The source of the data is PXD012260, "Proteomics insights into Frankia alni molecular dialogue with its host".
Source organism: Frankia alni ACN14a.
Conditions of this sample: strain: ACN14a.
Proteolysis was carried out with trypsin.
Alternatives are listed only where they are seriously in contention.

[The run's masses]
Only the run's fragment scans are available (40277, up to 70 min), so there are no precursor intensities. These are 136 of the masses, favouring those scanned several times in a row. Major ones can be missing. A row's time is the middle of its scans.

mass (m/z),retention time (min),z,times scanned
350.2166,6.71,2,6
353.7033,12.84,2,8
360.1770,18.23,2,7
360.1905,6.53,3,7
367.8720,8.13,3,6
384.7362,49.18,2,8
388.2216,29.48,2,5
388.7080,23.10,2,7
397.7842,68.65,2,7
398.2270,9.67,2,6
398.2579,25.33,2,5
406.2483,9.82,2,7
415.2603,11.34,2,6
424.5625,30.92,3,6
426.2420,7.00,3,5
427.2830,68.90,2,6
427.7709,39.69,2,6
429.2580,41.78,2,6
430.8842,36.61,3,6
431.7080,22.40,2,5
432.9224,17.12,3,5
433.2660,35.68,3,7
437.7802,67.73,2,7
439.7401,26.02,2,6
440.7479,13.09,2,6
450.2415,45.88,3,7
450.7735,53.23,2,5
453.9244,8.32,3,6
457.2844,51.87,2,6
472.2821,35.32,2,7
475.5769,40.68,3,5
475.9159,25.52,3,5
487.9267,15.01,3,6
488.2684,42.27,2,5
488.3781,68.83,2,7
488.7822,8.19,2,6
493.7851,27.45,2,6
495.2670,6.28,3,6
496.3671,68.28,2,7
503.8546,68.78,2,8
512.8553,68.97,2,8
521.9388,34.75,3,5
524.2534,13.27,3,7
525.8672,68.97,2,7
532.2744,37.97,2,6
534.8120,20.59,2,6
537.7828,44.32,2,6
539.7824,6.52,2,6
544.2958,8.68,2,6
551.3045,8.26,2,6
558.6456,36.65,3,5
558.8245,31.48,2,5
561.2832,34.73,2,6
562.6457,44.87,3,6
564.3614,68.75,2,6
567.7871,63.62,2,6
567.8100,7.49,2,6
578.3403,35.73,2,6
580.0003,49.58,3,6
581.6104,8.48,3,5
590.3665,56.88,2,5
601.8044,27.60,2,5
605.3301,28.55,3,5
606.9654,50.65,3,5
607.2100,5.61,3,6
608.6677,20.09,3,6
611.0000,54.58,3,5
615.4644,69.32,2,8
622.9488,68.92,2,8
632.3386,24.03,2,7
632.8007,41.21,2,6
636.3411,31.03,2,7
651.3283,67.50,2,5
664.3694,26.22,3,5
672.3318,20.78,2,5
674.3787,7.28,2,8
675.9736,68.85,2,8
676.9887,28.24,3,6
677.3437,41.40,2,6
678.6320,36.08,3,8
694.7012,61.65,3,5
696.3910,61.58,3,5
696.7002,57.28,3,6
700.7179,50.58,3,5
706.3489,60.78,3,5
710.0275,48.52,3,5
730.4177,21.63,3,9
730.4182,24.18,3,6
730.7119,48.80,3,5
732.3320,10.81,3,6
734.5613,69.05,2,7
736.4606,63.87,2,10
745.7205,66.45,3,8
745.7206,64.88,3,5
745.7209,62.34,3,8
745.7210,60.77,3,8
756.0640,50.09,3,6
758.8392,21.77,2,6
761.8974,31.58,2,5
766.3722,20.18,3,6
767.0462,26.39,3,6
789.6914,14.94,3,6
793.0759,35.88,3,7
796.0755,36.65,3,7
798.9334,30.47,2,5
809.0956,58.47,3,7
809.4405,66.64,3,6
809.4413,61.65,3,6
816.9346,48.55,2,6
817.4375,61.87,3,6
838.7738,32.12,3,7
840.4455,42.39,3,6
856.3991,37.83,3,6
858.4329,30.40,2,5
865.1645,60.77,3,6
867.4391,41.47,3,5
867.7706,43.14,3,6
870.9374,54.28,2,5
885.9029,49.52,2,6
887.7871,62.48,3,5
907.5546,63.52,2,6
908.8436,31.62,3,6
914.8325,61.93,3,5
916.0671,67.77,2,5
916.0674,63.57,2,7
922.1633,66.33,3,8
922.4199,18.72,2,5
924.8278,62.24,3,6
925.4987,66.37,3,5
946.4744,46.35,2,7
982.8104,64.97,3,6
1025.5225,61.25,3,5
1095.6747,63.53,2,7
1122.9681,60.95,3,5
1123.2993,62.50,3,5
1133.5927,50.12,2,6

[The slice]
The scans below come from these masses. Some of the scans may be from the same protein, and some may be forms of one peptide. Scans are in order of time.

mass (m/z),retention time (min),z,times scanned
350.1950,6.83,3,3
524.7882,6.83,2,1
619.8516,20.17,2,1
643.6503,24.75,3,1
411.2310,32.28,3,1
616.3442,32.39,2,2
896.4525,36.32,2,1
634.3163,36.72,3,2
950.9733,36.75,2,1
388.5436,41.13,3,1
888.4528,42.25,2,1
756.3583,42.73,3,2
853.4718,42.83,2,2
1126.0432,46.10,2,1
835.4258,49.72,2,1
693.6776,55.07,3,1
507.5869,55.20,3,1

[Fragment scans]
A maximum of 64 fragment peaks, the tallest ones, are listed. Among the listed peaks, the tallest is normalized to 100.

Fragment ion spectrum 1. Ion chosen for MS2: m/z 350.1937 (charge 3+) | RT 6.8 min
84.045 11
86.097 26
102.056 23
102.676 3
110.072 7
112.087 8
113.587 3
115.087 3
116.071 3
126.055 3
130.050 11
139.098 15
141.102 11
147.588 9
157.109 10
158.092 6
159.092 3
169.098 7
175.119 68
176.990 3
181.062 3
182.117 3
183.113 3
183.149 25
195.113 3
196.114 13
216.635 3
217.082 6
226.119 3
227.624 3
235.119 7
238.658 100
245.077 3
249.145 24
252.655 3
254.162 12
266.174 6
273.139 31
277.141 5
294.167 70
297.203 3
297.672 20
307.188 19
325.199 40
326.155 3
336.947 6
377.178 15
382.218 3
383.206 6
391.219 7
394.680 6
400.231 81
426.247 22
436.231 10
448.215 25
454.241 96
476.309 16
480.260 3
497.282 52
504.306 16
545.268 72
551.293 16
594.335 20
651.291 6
Match: RHPLPASDR (almost certain)
Peak assignments:
* 175.119 = y1
* 377.178 = y3
* 448.215 = y4
* 545.268 = y5
* 273.139 = y5²⁺
* 294.167 = b2
* 147.588 = b2²⁺
* 391.219 = b3
* 196.114 = b3²⁺
* 504.306 = b4
* 252.655 = b4²⁺
* 157.109 = y1-H2O
* 158.092 = y1-NH3
* 277.141 = b2-NH3
* 266.174 = a2
* 476.309 = a4
* 86.097 = imm(L/I)
* 110.072 = imm(H)
* 112.087 = imm(R-NH3)

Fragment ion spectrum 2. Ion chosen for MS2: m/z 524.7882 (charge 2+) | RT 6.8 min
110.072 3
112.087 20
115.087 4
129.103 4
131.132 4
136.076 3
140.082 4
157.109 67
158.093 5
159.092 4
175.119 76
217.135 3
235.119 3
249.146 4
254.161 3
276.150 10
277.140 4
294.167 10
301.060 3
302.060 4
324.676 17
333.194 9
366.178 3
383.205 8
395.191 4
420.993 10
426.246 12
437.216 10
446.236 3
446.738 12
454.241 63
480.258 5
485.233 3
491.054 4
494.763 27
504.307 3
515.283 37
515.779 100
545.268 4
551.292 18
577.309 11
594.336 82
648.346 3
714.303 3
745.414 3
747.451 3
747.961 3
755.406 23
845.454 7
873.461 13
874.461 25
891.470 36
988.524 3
Match: RPAEPPPQR isolated at M+1 (highly likely); alternatively RHPLPASDR (less likely)
Peak assignments, taking the likeliest candidate:
* 175.119 = y1
* 249.146 = y4²⁺
* 594.336 = y5
* 891.470 = y8
* 446.236 = y8²⁺
* 254.161 = b2
* 454.241 = b4
* 551.292 = b5
* 276.150 = b5²⁺
* 648.346 = b6
* 324.676 = b6²⁺
* 873.461 = b8
* 157.109 = y1-H2O
* 158.093 = y1-NH3
* 383.205 = y3-NH3
* 480.258 = y4-NH3
* 577.309 = y5-NH3
* 437.216 = b4-NH3
* 426.246 = a4
* 515.283 = precursor-H2O²⁺
* 515.779 = precursor-NH3²⁺
* 395.191 = internal PAEP
* 112.087 = imm(R-NH3)
* 446.738 = y8²⁺ M+1
* 874.461 = b8 M+1

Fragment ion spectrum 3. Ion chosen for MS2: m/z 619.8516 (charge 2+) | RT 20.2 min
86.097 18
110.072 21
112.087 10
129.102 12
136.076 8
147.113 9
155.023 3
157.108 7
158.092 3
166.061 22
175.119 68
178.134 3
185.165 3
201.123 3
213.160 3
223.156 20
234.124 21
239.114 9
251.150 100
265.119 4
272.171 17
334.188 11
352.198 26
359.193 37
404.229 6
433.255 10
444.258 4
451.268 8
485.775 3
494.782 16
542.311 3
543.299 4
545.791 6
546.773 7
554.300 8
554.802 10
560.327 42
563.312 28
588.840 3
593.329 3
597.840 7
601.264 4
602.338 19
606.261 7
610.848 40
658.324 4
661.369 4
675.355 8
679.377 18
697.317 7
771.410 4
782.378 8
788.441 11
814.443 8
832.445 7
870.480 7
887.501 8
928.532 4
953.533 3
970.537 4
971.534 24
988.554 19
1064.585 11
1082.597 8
Match: LHTVLDATGRR (almost certain)
Peak assignments:
* 175.119 = y1
* 560.327 = y5
* 675.355 = y6
* 788.441 = y7
* 887.501 = y8
* 444.258 = y8²⁺
* 988.554 = y9
* 494.782 = y9²⁺
* 563.312 = y10²⁺
* 251.150 = b2
* 352.198 = b3
* 451.268 = b4
* 679.377 = b6
* 1064.585 = b10
* 157.108 = y1-H2O
* 158.092 = y1-NH3
* 542.311 = y5-H2O
* 543.299 = y5-NH3
* 658.324 = y6-NH3
* 771.410 = y7-NH3
* 870.480 = y8-NH3
* 970.537 = y9-H2O
* 971.534 = y9-NH3
* 485.775 = y9-H2O²⁺
* 554.300 = y10-H2O²⁺
* 554.802 = y10-NH3²⁺
* 334.188 = b3-H2O
* 433.255 = b4-H2O
* 661.369 = b6-H2O
* 223.156 = a2
* 610.848 = precursor-H2O²⁺
* 185.165 = internal VL-CO
* 201.123 = internal TV
* 213.160 = internal VL
* 239.114 = internal HT
* 86.097 = imm(L/I)
* 110.072 = imm(H)
* 112.087 = imm(R-NH3)

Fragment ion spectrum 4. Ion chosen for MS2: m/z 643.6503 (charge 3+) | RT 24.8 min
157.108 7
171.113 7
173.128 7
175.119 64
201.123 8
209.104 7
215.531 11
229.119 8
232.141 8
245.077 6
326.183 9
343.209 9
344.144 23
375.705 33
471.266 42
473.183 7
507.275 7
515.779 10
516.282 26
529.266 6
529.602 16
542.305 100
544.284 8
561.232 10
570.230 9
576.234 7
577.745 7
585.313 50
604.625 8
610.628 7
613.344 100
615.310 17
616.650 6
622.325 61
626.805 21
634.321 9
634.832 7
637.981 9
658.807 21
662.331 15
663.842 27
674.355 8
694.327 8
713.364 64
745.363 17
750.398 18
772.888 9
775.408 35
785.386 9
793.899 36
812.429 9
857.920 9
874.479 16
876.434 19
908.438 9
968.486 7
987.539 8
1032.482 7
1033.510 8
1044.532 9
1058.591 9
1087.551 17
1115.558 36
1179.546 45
Match: ISEM[+15.9949]DRNLGFHAAGAPAR (almost certain)
Peak assignments:
* 175.119 = y1
* 343.209 = y3
* 471.266 = y5
* 542.305 = y6
* 613.344 = y7
* 750.398 = y8
* 375.705 = y8²⁺
* 908.438 = y17²⁺
* 201.123 = b2
* 1032.482 = b9
* 1179.546 = b10
* 658.807 = b11²⁺
* 694.327 = b12²⁺
* 157.108 = y1-H2O
* 326.183 = y3-NH3
* 876.434 = y17-CH4SO²⁺
* 968.486 = b9-CH4SO
* 173.128 = a2
* 637.981 = precursor-NH3³⁺

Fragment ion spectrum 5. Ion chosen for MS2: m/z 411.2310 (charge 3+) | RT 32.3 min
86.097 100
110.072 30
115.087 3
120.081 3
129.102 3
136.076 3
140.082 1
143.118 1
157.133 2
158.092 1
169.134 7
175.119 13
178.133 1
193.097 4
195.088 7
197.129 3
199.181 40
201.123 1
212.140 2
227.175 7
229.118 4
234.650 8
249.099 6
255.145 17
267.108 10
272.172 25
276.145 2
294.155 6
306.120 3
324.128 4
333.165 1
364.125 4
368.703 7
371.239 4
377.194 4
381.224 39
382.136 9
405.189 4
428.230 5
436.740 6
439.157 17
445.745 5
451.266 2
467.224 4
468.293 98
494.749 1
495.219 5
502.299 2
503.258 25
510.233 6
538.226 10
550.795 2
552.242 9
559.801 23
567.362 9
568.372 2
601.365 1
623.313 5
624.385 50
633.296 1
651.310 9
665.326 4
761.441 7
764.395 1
Match: LLDEHGVPVPR (almost certain)
Peak assignments:
* 175.119 = y1
* 272.172 = y2
* 371.239 = y3
* 468.293 = y4
* 234.650 = y4²⁺
* 567.362 = y5
* 624.385 = y6
* 761.441 = y7
* 381.224 = y7²⁺
* 445.745 = y8²⁺
* 503.258 = y9²⁺
* 559.801 = y10²⁺
* 227.175 = b2
* 665.326 = b6
* 333.165 = b6²⁺
* 764.395 = b7
* 158.092 = y1-NH3
* 255.145 = y2-NH3
* 451.266 = y4-NH3
* 436.740 = y8-H2O²⁺
* 494.749 = y9-NH3²⁺
* 550.795 = y10-H2O²⁺
* 199.181 = a2
* 169.134 = internal VP-CO
* 195.088 = internal HG
* 197.129 = internal VP
* 201.123 = internal LD-CO
* 229.118 = internal LD
* 249.099 = internal EH-H2O
* 267.108 = internal EH
* 294.155 = internal HGV
* 306.120 = internal EHG-H2O
* 324.128 = internal EHG
* 364.125 = internal DEH-H2O
* 382.136 = internal DEH
* 439.157 = internal DEHG
* 495.219 = internal LDEH
* 86.097 = imm(L/I)
* 110.072 = imm(H)

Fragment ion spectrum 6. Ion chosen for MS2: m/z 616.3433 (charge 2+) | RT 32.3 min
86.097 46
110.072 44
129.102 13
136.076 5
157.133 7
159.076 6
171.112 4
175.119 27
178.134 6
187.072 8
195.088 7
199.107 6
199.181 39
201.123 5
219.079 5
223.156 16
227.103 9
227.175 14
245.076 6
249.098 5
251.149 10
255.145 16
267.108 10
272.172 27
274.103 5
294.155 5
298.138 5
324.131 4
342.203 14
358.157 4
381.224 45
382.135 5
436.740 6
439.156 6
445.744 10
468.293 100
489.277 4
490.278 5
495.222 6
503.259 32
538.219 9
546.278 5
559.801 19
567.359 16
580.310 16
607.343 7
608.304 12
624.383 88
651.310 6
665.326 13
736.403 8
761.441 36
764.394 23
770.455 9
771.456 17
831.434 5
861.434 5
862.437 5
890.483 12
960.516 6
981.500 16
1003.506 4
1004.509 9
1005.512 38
Same neutral mass as scan 5, in a different charge state and at about the same time. Recurring here: scan 5's y4, y5, y6, y7, y7²⁺, y8²⁺, y9²⁺ and y10²⁺.
Match: LLDEHGVPVPR (almost certain)
Peak assignments:
* 175.119 = y1
* 272.172 = y2
* 468.293 = y4
* 567.359 = y5
* 624.383 = y6
* 761.441 = y7
* 381.224 = y7²⁺
* 890.483 = y8
* 445.744 = y8²⁺
* 1005.512 = y9
* 503.259 = y9²⁺
* 559.801 = y10²⁺
* 227.175 = b2
* 342.203 = b3
* 608.304 = b5
* 665.326 = b6
* 764.394 = b7
* 960.516 = b9
* 255.145 = y2-NH3
* 436.740 = y8-H2O²⁺
* 199.181 = a2
* 580.310 = a5
* 736.403 = a7
* 607.343 = precursor-H2O²⁺
* 195.088 = internal HG
* 245.076 = internal DE
* 249.098 = internal EH-H2O
* 267.108 = internal EH
* 294.155 = internal HGV
* 324.131 = internal EHG
* 382.135 = internal DEH
* 439.156 = internal DEHG
* 495.222 = internal LDEH
* 86.097 = imm(L/I)
* 110.072 = imm(H)

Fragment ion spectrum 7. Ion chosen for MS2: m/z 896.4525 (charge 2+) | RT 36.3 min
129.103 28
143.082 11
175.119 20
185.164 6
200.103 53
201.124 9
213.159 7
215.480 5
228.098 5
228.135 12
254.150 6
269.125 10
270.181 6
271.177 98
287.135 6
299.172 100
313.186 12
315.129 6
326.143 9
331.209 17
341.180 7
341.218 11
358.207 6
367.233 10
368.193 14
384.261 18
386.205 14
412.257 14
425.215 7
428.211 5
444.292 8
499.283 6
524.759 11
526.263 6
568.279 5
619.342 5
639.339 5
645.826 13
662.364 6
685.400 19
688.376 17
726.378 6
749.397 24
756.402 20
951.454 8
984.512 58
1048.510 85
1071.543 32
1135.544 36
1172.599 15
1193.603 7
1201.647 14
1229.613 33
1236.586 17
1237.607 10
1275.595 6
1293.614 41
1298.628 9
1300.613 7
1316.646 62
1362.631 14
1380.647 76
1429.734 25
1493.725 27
Match: AAGVISGTSPSDSAM[+15.9949]IGVR (almost certain)
Peak assignments:
* 175.119 = y1
* 331.209 = y3
* 444.292 = y4
* 662.364 = y6
* 749.397 = y7
* 951.454 = y9
* 1048.510 = y10
* 524.759 = y10²⁺
* 1135.544 = y11
* 568.279 = y11²⁺
* 1236.586 = y12
* 1293.614 = y13
* 1380.647 = y14
* 1493.725 = y15
* 143.082 = b2
* 200.103 = b3
* 299.172 = b4
* 412.257 = b5
* 499.283 = b6
* 685.400 = y7-CH4SO
* 984.512 = y10-CH4SO
* 1071.543 = y11-CH4SO
* 1172.599 = y12-CH4SO
* 1229.613 = y13-CH4SO
* 1275.595 = y13-H2O
* 1316.646 = y14-CH4SO
* 1362.631 = y14-H2O
* 1429.734 = y15-CH4SO
* 726.378 = b9-H2O
* 271.177 = a4
* 384.261 = a5
* 185.164 = internal VI-CO
* 201.124 = internal IS
* 213.159 = internal VI
* 228.135 = internal AGV
* 270.181 = internal GVI
* 341.218 = internal AGVI

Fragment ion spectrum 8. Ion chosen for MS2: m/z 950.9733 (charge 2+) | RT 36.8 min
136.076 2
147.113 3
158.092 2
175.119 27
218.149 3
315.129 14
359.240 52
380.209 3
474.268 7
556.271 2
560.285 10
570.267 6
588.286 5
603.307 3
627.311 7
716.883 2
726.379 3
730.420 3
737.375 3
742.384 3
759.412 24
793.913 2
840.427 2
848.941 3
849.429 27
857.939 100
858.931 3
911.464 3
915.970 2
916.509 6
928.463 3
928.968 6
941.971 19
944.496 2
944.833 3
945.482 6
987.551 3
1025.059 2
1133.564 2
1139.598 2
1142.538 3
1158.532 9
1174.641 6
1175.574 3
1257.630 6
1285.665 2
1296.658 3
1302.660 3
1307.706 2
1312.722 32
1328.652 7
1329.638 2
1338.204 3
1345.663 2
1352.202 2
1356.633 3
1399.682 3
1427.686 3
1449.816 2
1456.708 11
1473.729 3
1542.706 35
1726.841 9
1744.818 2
Match: ADQIGAAVTEADREDLAR (almost certain)
Peak assignments:
* 175.119 = y1
* 359.240 = y3
* 474.268 = y4
* 603.307 = y5
* 759.412 = y6
* 945.482 = y8
* 1175.574 = y10
* 588.286 = y10²⁺
* 1345.663 = y12
* 1473.729 = y14
* 737.375 = y14²⁺
* 793.913 = y15²⁺
* 857.939 = y16²⁺
* 315.129 = b3
* 556.271 = b6
* 627.311 = b7
* 726.379 = b8
* 1142.538 = b12
* 1427.686 = b14
* 1542.706 = b15
* 1726.841 = b17
* 158.092 = y1-NH3
* 742.384 = y6-NH3
* 1158.532 = y10-NH3
* 1328.652 = y12-NH3
* 1399.682 = y13-NH3
* 1456.708 = y14-NH3
* 848.941 = y16-H2O²⁺
* 849.429 = y16-NH3²⁺
* 941.971 = precursor-H2O²⁺

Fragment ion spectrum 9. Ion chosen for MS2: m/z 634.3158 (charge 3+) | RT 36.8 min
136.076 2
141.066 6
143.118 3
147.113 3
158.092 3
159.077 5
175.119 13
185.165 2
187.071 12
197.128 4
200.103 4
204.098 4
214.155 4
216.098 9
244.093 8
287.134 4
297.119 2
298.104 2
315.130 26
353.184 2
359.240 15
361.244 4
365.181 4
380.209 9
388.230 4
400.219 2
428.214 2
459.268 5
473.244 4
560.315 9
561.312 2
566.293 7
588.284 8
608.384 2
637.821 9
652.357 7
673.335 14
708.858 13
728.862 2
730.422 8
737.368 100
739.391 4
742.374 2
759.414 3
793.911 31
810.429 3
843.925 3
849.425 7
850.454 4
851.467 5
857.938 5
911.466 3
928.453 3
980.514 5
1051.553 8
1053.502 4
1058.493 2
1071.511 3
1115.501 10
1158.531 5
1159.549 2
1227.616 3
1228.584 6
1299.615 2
The same neutral mass as scan 8, at another charge and at about the same time. The peaks in common include scan 8's b3, y1, y3, y6, y10²⁺, y14²⁺, y15²⁺ and y16²⁺.
Match: ADQIGAAVTEADREDLAR (almost certain)
Peak assignments:
* 175.119 = y1
* 359.240 = y3
* 759.414 = y6
* 380.209 = y6²⁺
* 473.244 = y8²⁺
* 588.284 = y10²⁺
* 637.821 = y11²⁺
* 673.335 = y12²⁺
* 708.858 = y13²⁺
* 737.368 = y14²⁺
* 793.911 = y15²⁺
* 857.938 = y16²⁺
* 187.071 = b2
* 315.130 = b3
* 428.214 = b4
* 158.092 = y1-NH3
* 928.453 = y8-NH3
* 1158.531 = y10-NH3
* 728.862 = y14-NH3²⁺
* 849.425 = y16-NH3²⁺
* 297.119 = b3-H2O
* 298.104 = b3-NH3
* 159.077 = a2
* 287.134 = a3
* 400.219 = a4
* 200.103 = internal GAA
* 216.098 = internal DQ-CO
* 244.093 = internal DQ
Probable co-eluting peptide: VTYSHPEVASVGLTAAAAR/3 at m/z 634.00, with y4 388.230, y5 459.268, y6 560.315, y8 730.422, b10 1071.511

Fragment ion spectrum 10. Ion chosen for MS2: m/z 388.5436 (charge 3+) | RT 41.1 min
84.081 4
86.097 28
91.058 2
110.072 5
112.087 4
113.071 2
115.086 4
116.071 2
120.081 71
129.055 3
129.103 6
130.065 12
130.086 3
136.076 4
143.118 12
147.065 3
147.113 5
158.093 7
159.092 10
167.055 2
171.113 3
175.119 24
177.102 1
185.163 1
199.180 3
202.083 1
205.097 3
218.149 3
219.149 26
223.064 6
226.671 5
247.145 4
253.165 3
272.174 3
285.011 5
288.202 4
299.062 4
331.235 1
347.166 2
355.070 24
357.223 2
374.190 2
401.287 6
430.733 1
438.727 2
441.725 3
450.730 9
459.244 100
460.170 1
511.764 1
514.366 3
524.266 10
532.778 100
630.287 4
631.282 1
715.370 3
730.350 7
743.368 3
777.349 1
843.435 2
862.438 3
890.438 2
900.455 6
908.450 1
Match: unknown

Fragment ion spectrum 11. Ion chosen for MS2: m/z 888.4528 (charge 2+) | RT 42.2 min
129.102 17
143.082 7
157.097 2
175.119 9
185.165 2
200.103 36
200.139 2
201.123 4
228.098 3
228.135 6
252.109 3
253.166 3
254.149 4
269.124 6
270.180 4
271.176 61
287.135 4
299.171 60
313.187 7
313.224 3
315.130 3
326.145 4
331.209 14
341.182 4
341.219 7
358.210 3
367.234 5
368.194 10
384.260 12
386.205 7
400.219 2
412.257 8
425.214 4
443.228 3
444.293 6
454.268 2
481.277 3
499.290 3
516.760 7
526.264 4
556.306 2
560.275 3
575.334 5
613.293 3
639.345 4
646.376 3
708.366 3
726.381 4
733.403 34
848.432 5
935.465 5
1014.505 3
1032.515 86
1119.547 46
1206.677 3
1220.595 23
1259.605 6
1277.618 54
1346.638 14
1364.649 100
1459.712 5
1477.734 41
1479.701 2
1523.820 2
Against scan 7, the neutral mass is about 16.00 Da lighter. The peaks in common include scan 7's b2, b3, b4, b5, b6, y1, y3 and y4. Moved by the same mass, divided by the ion's charge: scan 7's y6 to 646.376, y7 to 733.403, y9 to 935.465, y10 to 1032.515, y10²⁺ to 516.760.
Match: AAGVISGTSPSDSAMIGVR (almost certain)
Peak assignments:
* 175.119 = y1
* 331.209 = y3
* 444.293 = y4
* 575.334 = y5
* 646.376 = y6
* 733.403 = y7
* 848.432 = y8
* 935.465 = y9
* 1032.515 = y10
* 516.760 = y10²⁺
* 1119.547 = y11
* 560.275 = y11²⁺
* 1220.595 = y12
* 1277.618 = y13
* 1364.649 = y14
* 1477.734 = y15
* 143.082 = b2
* 200.103 = b3
* 299.171 = b4
* 412.257 = b5
* 499.290 = b6
* 556.306 = b7
* 1014.505 = y10-H2O
* 1259.605 = y13-H2O
* 1346.638 = y14-H2O
* 1459.712 = y15-H2O
* 481.277 = b6-H2O
* 639.345 = b8-H2O
* 726.381 = b9-H2O
* 271.176 = a4
* 384.260 = a5
* 129.102 = internal GV-CO
* 157.097 = internal GV
* 201.123 = internal IS
* 228.135 = internal AGV
* 270.180 = internal GVI
* 341.219 = internal AGVI

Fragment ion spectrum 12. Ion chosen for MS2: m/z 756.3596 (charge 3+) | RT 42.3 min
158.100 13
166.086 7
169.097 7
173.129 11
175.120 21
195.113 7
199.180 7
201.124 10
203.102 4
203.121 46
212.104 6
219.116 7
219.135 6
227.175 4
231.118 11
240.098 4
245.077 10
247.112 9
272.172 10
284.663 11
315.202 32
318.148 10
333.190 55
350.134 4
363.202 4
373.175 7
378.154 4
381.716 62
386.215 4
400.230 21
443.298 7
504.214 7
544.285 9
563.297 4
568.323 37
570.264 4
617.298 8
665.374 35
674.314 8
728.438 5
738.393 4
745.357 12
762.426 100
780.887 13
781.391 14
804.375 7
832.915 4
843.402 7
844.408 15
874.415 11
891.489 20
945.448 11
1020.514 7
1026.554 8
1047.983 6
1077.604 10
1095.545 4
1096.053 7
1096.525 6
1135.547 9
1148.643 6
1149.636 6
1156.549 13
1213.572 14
Match: M[+15.9949]VAADLGAESGLDEEPPPAPAGR isolated at M+1 (almost certain)
Peak assignments:
* 175.120 = y1
* 400.230 = y4
* 568.323 = y6
* 284.663 = y6²⁺
* 665.374 = y7
* 333.190 = y7²⁺
* 762.426 = y8
* 381.716 = y8²⁺
* 1020.514 = y10
* 1135.547 = y11
* 247.112 = b2
* 318.148 = b3
* 504.214 = b5
* 617.298 = b6
* 674.314 = b7
* 745.357 = b8
* 219.116 = a2
* 169.097 = internal PA
* 195.113 = internal PP
* 245.077 = internal DE
* 363.202 = internal PPPA
* 373.175 = internal SGLD

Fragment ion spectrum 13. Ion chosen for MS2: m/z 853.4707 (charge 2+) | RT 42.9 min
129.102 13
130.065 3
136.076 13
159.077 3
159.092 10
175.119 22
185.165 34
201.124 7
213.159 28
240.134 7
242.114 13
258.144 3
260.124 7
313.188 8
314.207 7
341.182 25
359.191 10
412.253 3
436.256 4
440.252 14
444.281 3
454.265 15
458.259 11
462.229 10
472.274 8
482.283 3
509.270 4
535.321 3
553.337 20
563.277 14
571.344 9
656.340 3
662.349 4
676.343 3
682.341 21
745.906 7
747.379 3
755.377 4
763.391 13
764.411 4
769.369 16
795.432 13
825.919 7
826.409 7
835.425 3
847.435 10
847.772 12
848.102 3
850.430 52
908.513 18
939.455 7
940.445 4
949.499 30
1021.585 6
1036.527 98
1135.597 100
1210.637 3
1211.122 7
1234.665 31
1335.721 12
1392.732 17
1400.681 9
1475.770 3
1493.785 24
Match: IVTGTVVSVSTVTGTER (almost certain)
Peak assignments:
* 175.119 = y1
* 462.229 = y4
* 563.277 = y5
* 662.349 = y6
* 763.391 = y7
* 850.430 = y8
* 949.499 = y9
* 1036.527 = y10
* 1135.597 = y11
* 1234.665 = y12
* 1335.721 = y13
* 1392.732 = y14
* 1493.785 = y15
* 213.159 = b2
* 314.207 = b3
* 472.274 = b5
* 571.344 = b6
* 1475.770 = y15-H2O
* 454.265 = b5-H2O
* 553.337 = b6-H2O
* 185.165 = a2
* 444.281 = a5
* 159.077 = internal TG
* 201.124 = internal VT
* 240.134 = internal VTG-H2O
* 242.114 = internal TGT-H2O
* 258.144 = internal VTG
* 260.124 = internal TGT
* 359.191 = internal VTGT

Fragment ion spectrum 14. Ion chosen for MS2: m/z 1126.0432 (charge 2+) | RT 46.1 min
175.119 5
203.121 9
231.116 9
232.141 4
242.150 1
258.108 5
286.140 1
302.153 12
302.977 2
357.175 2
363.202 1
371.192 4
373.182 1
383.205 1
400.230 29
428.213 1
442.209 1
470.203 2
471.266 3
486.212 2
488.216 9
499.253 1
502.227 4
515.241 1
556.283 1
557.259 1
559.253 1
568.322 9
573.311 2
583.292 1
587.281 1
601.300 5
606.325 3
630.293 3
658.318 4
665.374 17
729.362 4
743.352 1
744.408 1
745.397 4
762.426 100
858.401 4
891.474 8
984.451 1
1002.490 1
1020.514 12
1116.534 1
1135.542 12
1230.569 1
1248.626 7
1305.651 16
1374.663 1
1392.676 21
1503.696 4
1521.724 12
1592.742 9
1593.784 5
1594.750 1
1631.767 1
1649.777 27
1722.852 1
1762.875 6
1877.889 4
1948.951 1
Match: MVAADLGAESGLDEEPPPAPAGR isolated at M+1 (almost certain)
Peak assignments:
* 175.119 = y1
* 232.141 = y2
* 400.230 = y4
* 471.266 = y5
* 568.322 = y6
* 665.374 = y7
* 762.426 = y8
* 891.474 = y9
* 1020.514 = y10
* 1135.542 = y11
* 1248.626 = y12
* 1305.651 = y13
* 1392.676 = y14
* 1521.724 = y15
* 1592.742 = y16
* 1649.777 = y17
* 1762.875 = y18
* 1877.889 = y19
* 231.116 = b2
* 302.153 = b3
* 488.216 = b5
* 601.300 = b6
* 658.318 = b7
* 729.362 = b8
* 858.401 = b9
* 1230.569 = b13
* 383.205 = y4-NH3
* 745.397 = y8-NH3
* 1002.490 = y10-H2O
* 1374.663 = y14-H2O
* 1503.696 = y15-H2O
* 1631.767 = y17-H2O
* 470.203 = b5-H2O
* 583.292 = b6-H2O
* 984.451 = b11-H2O
* 203.121 = a2
* 573.311 = a6
* 1116.534 = precursor-H2O²⁺
* 242.150 = internal VAA
* 258.108 = internal AAD
* 286.140 = internal DLG
* 357.175 = internal VAAD
* 363.202 = internal PPPA
* 371.192 = internal AADL

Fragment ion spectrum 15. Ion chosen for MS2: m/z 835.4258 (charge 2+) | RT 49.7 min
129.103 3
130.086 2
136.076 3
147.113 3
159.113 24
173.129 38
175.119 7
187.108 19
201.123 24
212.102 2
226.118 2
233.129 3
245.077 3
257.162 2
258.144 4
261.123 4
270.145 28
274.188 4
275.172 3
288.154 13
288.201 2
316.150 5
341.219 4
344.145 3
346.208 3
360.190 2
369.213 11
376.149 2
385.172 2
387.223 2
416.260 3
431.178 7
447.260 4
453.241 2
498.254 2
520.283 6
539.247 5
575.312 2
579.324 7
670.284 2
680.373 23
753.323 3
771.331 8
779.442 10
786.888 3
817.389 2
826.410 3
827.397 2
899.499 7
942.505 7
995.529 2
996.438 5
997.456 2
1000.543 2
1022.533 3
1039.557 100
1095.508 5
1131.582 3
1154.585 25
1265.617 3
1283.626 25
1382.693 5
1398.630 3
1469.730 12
Match: SISVEDPYVTYQIR (almost certain)
Peak assignments:
* 175.119 = y1
* 288.201 = y2
* 416.260 = y3
* 579.324 = y4
* 680.373 = y5
* 779.442 = y6
* 942.505 = y7
* 1039.557 = y8
* 520.283 = y8²⁺
* 1154.585 = y9
* 1283.626 = y10
* 1382.693 = y11
* 1469.730 = y12
* 201.123 = b2
* 288.154 = b3
* 387.223 = b4
* 1022.533 = y8-NH3
* 1265.617 = y10-H2O
* 270.145 = b3-H2O
* 369.213 = b4-H2O
* 498.254 = b5-H2O
* 173.129 = a2
* 159.113 = internal SV-CO
* 187.108 = internal SV
* 233.129 = internal PY-CO
* 245.077 = internal ED
* 261.123 = internal PY
* 316.150 = internal SVE
* 344.145 = internal VED
* 360.190 = internal PYV
* 376.149 = internal DPY
* 431.178 = internal SVED
* 136.076 = imm(Y)

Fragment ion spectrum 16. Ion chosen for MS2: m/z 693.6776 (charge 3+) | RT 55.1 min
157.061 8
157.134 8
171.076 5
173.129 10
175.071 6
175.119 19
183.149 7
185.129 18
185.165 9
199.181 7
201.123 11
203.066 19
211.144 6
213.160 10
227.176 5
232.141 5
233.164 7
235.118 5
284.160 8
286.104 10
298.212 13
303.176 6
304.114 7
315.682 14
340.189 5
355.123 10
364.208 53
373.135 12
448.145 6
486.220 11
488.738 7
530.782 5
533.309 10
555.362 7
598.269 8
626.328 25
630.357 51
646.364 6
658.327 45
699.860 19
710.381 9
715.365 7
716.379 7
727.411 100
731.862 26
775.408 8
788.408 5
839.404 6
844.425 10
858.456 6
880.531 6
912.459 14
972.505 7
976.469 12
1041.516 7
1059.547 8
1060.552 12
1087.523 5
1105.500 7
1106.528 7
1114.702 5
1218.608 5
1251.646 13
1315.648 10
Match: SDTSLIFPLEHEM[+15.9949]LFQR (almost certain)
Peak assignments:
* 175.119 = y1
* 303.176 = y2
* 839.404 = y6
* 976.469 = y7
* 488.738 = y7²⁺
* 1315.648 = y10
* 658.327 = y10²⁺
* 731.862 = y11²⁺
* 788.408 = y12²⁺
* 626.328 = y15³⁺
* 203.066 = b2
* 304.114 = b3
* 646.364 = y5-CH4SO
* 775.408 = y6-CH4SO
* 1041.516 = y8-CH4SO
* 1251.646 = y10-CH4SO
* 699.860 = y11-CH4SO²⁺
* 286.104 = b3-H2O
* 373.135 = b4-H2O
* 486.220 = b5-H2O
* 175.071 = a2
* 340.189 = internal PLE
Probable co-eluting peptide: IALVSC[+57.0215]EAFDNMPPSLTGR/3 at m/z 693.34, with b2 185.129, y2 232.141, b3 298.212, y6 630.357, y7 727.411, b8 844.425, y8 858.456, y10 1087.523

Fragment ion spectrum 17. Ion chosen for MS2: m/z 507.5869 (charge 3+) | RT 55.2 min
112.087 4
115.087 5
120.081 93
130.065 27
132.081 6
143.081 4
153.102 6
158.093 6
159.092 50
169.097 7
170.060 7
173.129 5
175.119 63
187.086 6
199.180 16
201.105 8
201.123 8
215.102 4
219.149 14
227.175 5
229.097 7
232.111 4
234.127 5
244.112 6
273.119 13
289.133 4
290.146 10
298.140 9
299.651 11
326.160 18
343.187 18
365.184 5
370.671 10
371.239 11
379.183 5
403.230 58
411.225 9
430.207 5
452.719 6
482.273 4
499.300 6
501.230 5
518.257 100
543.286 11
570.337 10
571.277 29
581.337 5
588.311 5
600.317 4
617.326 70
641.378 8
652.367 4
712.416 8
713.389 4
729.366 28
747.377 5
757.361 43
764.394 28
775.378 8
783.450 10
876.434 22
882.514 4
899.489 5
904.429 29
Match: WRPMWFVDIDR (almost certain)
Peak assignments:
* 175.119 = y1
* 290.146 = y2
* 403.230 = y3
* 518.257 = y4
* 617.326 = y5
* 764.394 = y6
* 343.187 = b2
* 571.277 = b4
* 757.361 = b5
* 379.183 = b5²⁺
* 904.429 = b6
* 452.719 = b6²⁺
* 158.093 = y1-NH3
* 273.119 = y2-NH3
* 501.230 = y4-NH3
* 326.160 = b2-NH3
* 370.671 = b5-NH3²⁺
* 543.286 = a4
* 729.366 = a5
* 876.434 = a6
* 215.102 = internal VD
* 112.087 = imm(R-NH3)
* 120.081 = imm(F)
* 159.092 = imm(W)

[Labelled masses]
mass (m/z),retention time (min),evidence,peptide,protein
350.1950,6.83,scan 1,RHPLPASDR,Aminoglycoside phosphotransferase domain-containing protein (Q0RSC5)
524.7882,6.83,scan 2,RPAEPPPQR isolated at M+1,Two-component system response regulator (Q0RBI0)
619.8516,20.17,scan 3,LHTVLDATGRR,mqnB
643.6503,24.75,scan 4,ISEM[+15.9949]DRNLGFHAAGAPAR,mqnB
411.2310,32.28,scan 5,LLDEHGVPVPR,Aminoglycoside phosphotransferase domain-containing protein (Q0RSC5)
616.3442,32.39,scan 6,LLDEHGVPVPR,Aminoglycoside phosphotransferase domain-containing protein (Q0RSC5)
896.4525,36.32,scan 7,AAGVISGTSPSDSAM[+15.9949]IGVR,Aminoglycoside phosphotransferase domain-containing protein (Q0RSC5)
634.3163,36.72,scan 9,ADQIGAAVTEADREDLAR,Aminoglycoside phosphotransferase domain-containing protein (Q0RSC5)
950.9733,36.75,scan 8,ADQIGAAVTEADREDLAR,Aminoglycoside phosphotransferase domain-containing protein (Q0RSC5)
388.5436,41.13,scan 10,no label,-
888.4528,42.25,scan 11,AAGVISGTSPSDSAMIGVR,Aminoglycoside phosphotransferase domain-containing protein (Q0RSC5)
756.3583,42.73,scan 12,M[+15.9949]VAADLGAESGLDEEPPPAPAGR isolated at M+1,mqnB
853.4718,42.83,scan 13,IVTGTVVSVSTVTGTER,mqnB
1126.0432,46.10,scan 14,MVAADLGAESGLDEEPPPAPAGR isolated at M+1,mqnB
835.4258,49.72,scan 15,SISVEDPYVTYQIR,Aminoglycoside phosphotransferase domain-containing protein (Q0RSC5)
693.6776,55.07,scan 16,SDTSLIFPLEHEM[+15.9949]LFQR,Aminoglycoside phosphotransferase domain-containing protein (Q0RSC5)
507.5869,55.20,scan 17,WRPMWFVDIDR,Aminoglycoside phosphotransferase domain-containing protein (Q0RSC5)

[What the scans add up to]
- Scans 1, 5, 6, 7, 8, 9, 11, 15, 16 and 17: 7 peptides of Aminoglycoside phosphotransferase domain-containing protein (FRAAL0871, Q0RSC5). These scans cover residues 9-19, 33-60, 114-132, 158-166, 317-330 and 342-359 of its 426 residues.
- Scans 3, 4, 12, 13 and 14: 4 peptides of Futalosine hydrolase (mqnB, Q0RB31). These scans cover residues 137-177 and 214-241 of its 341 residues.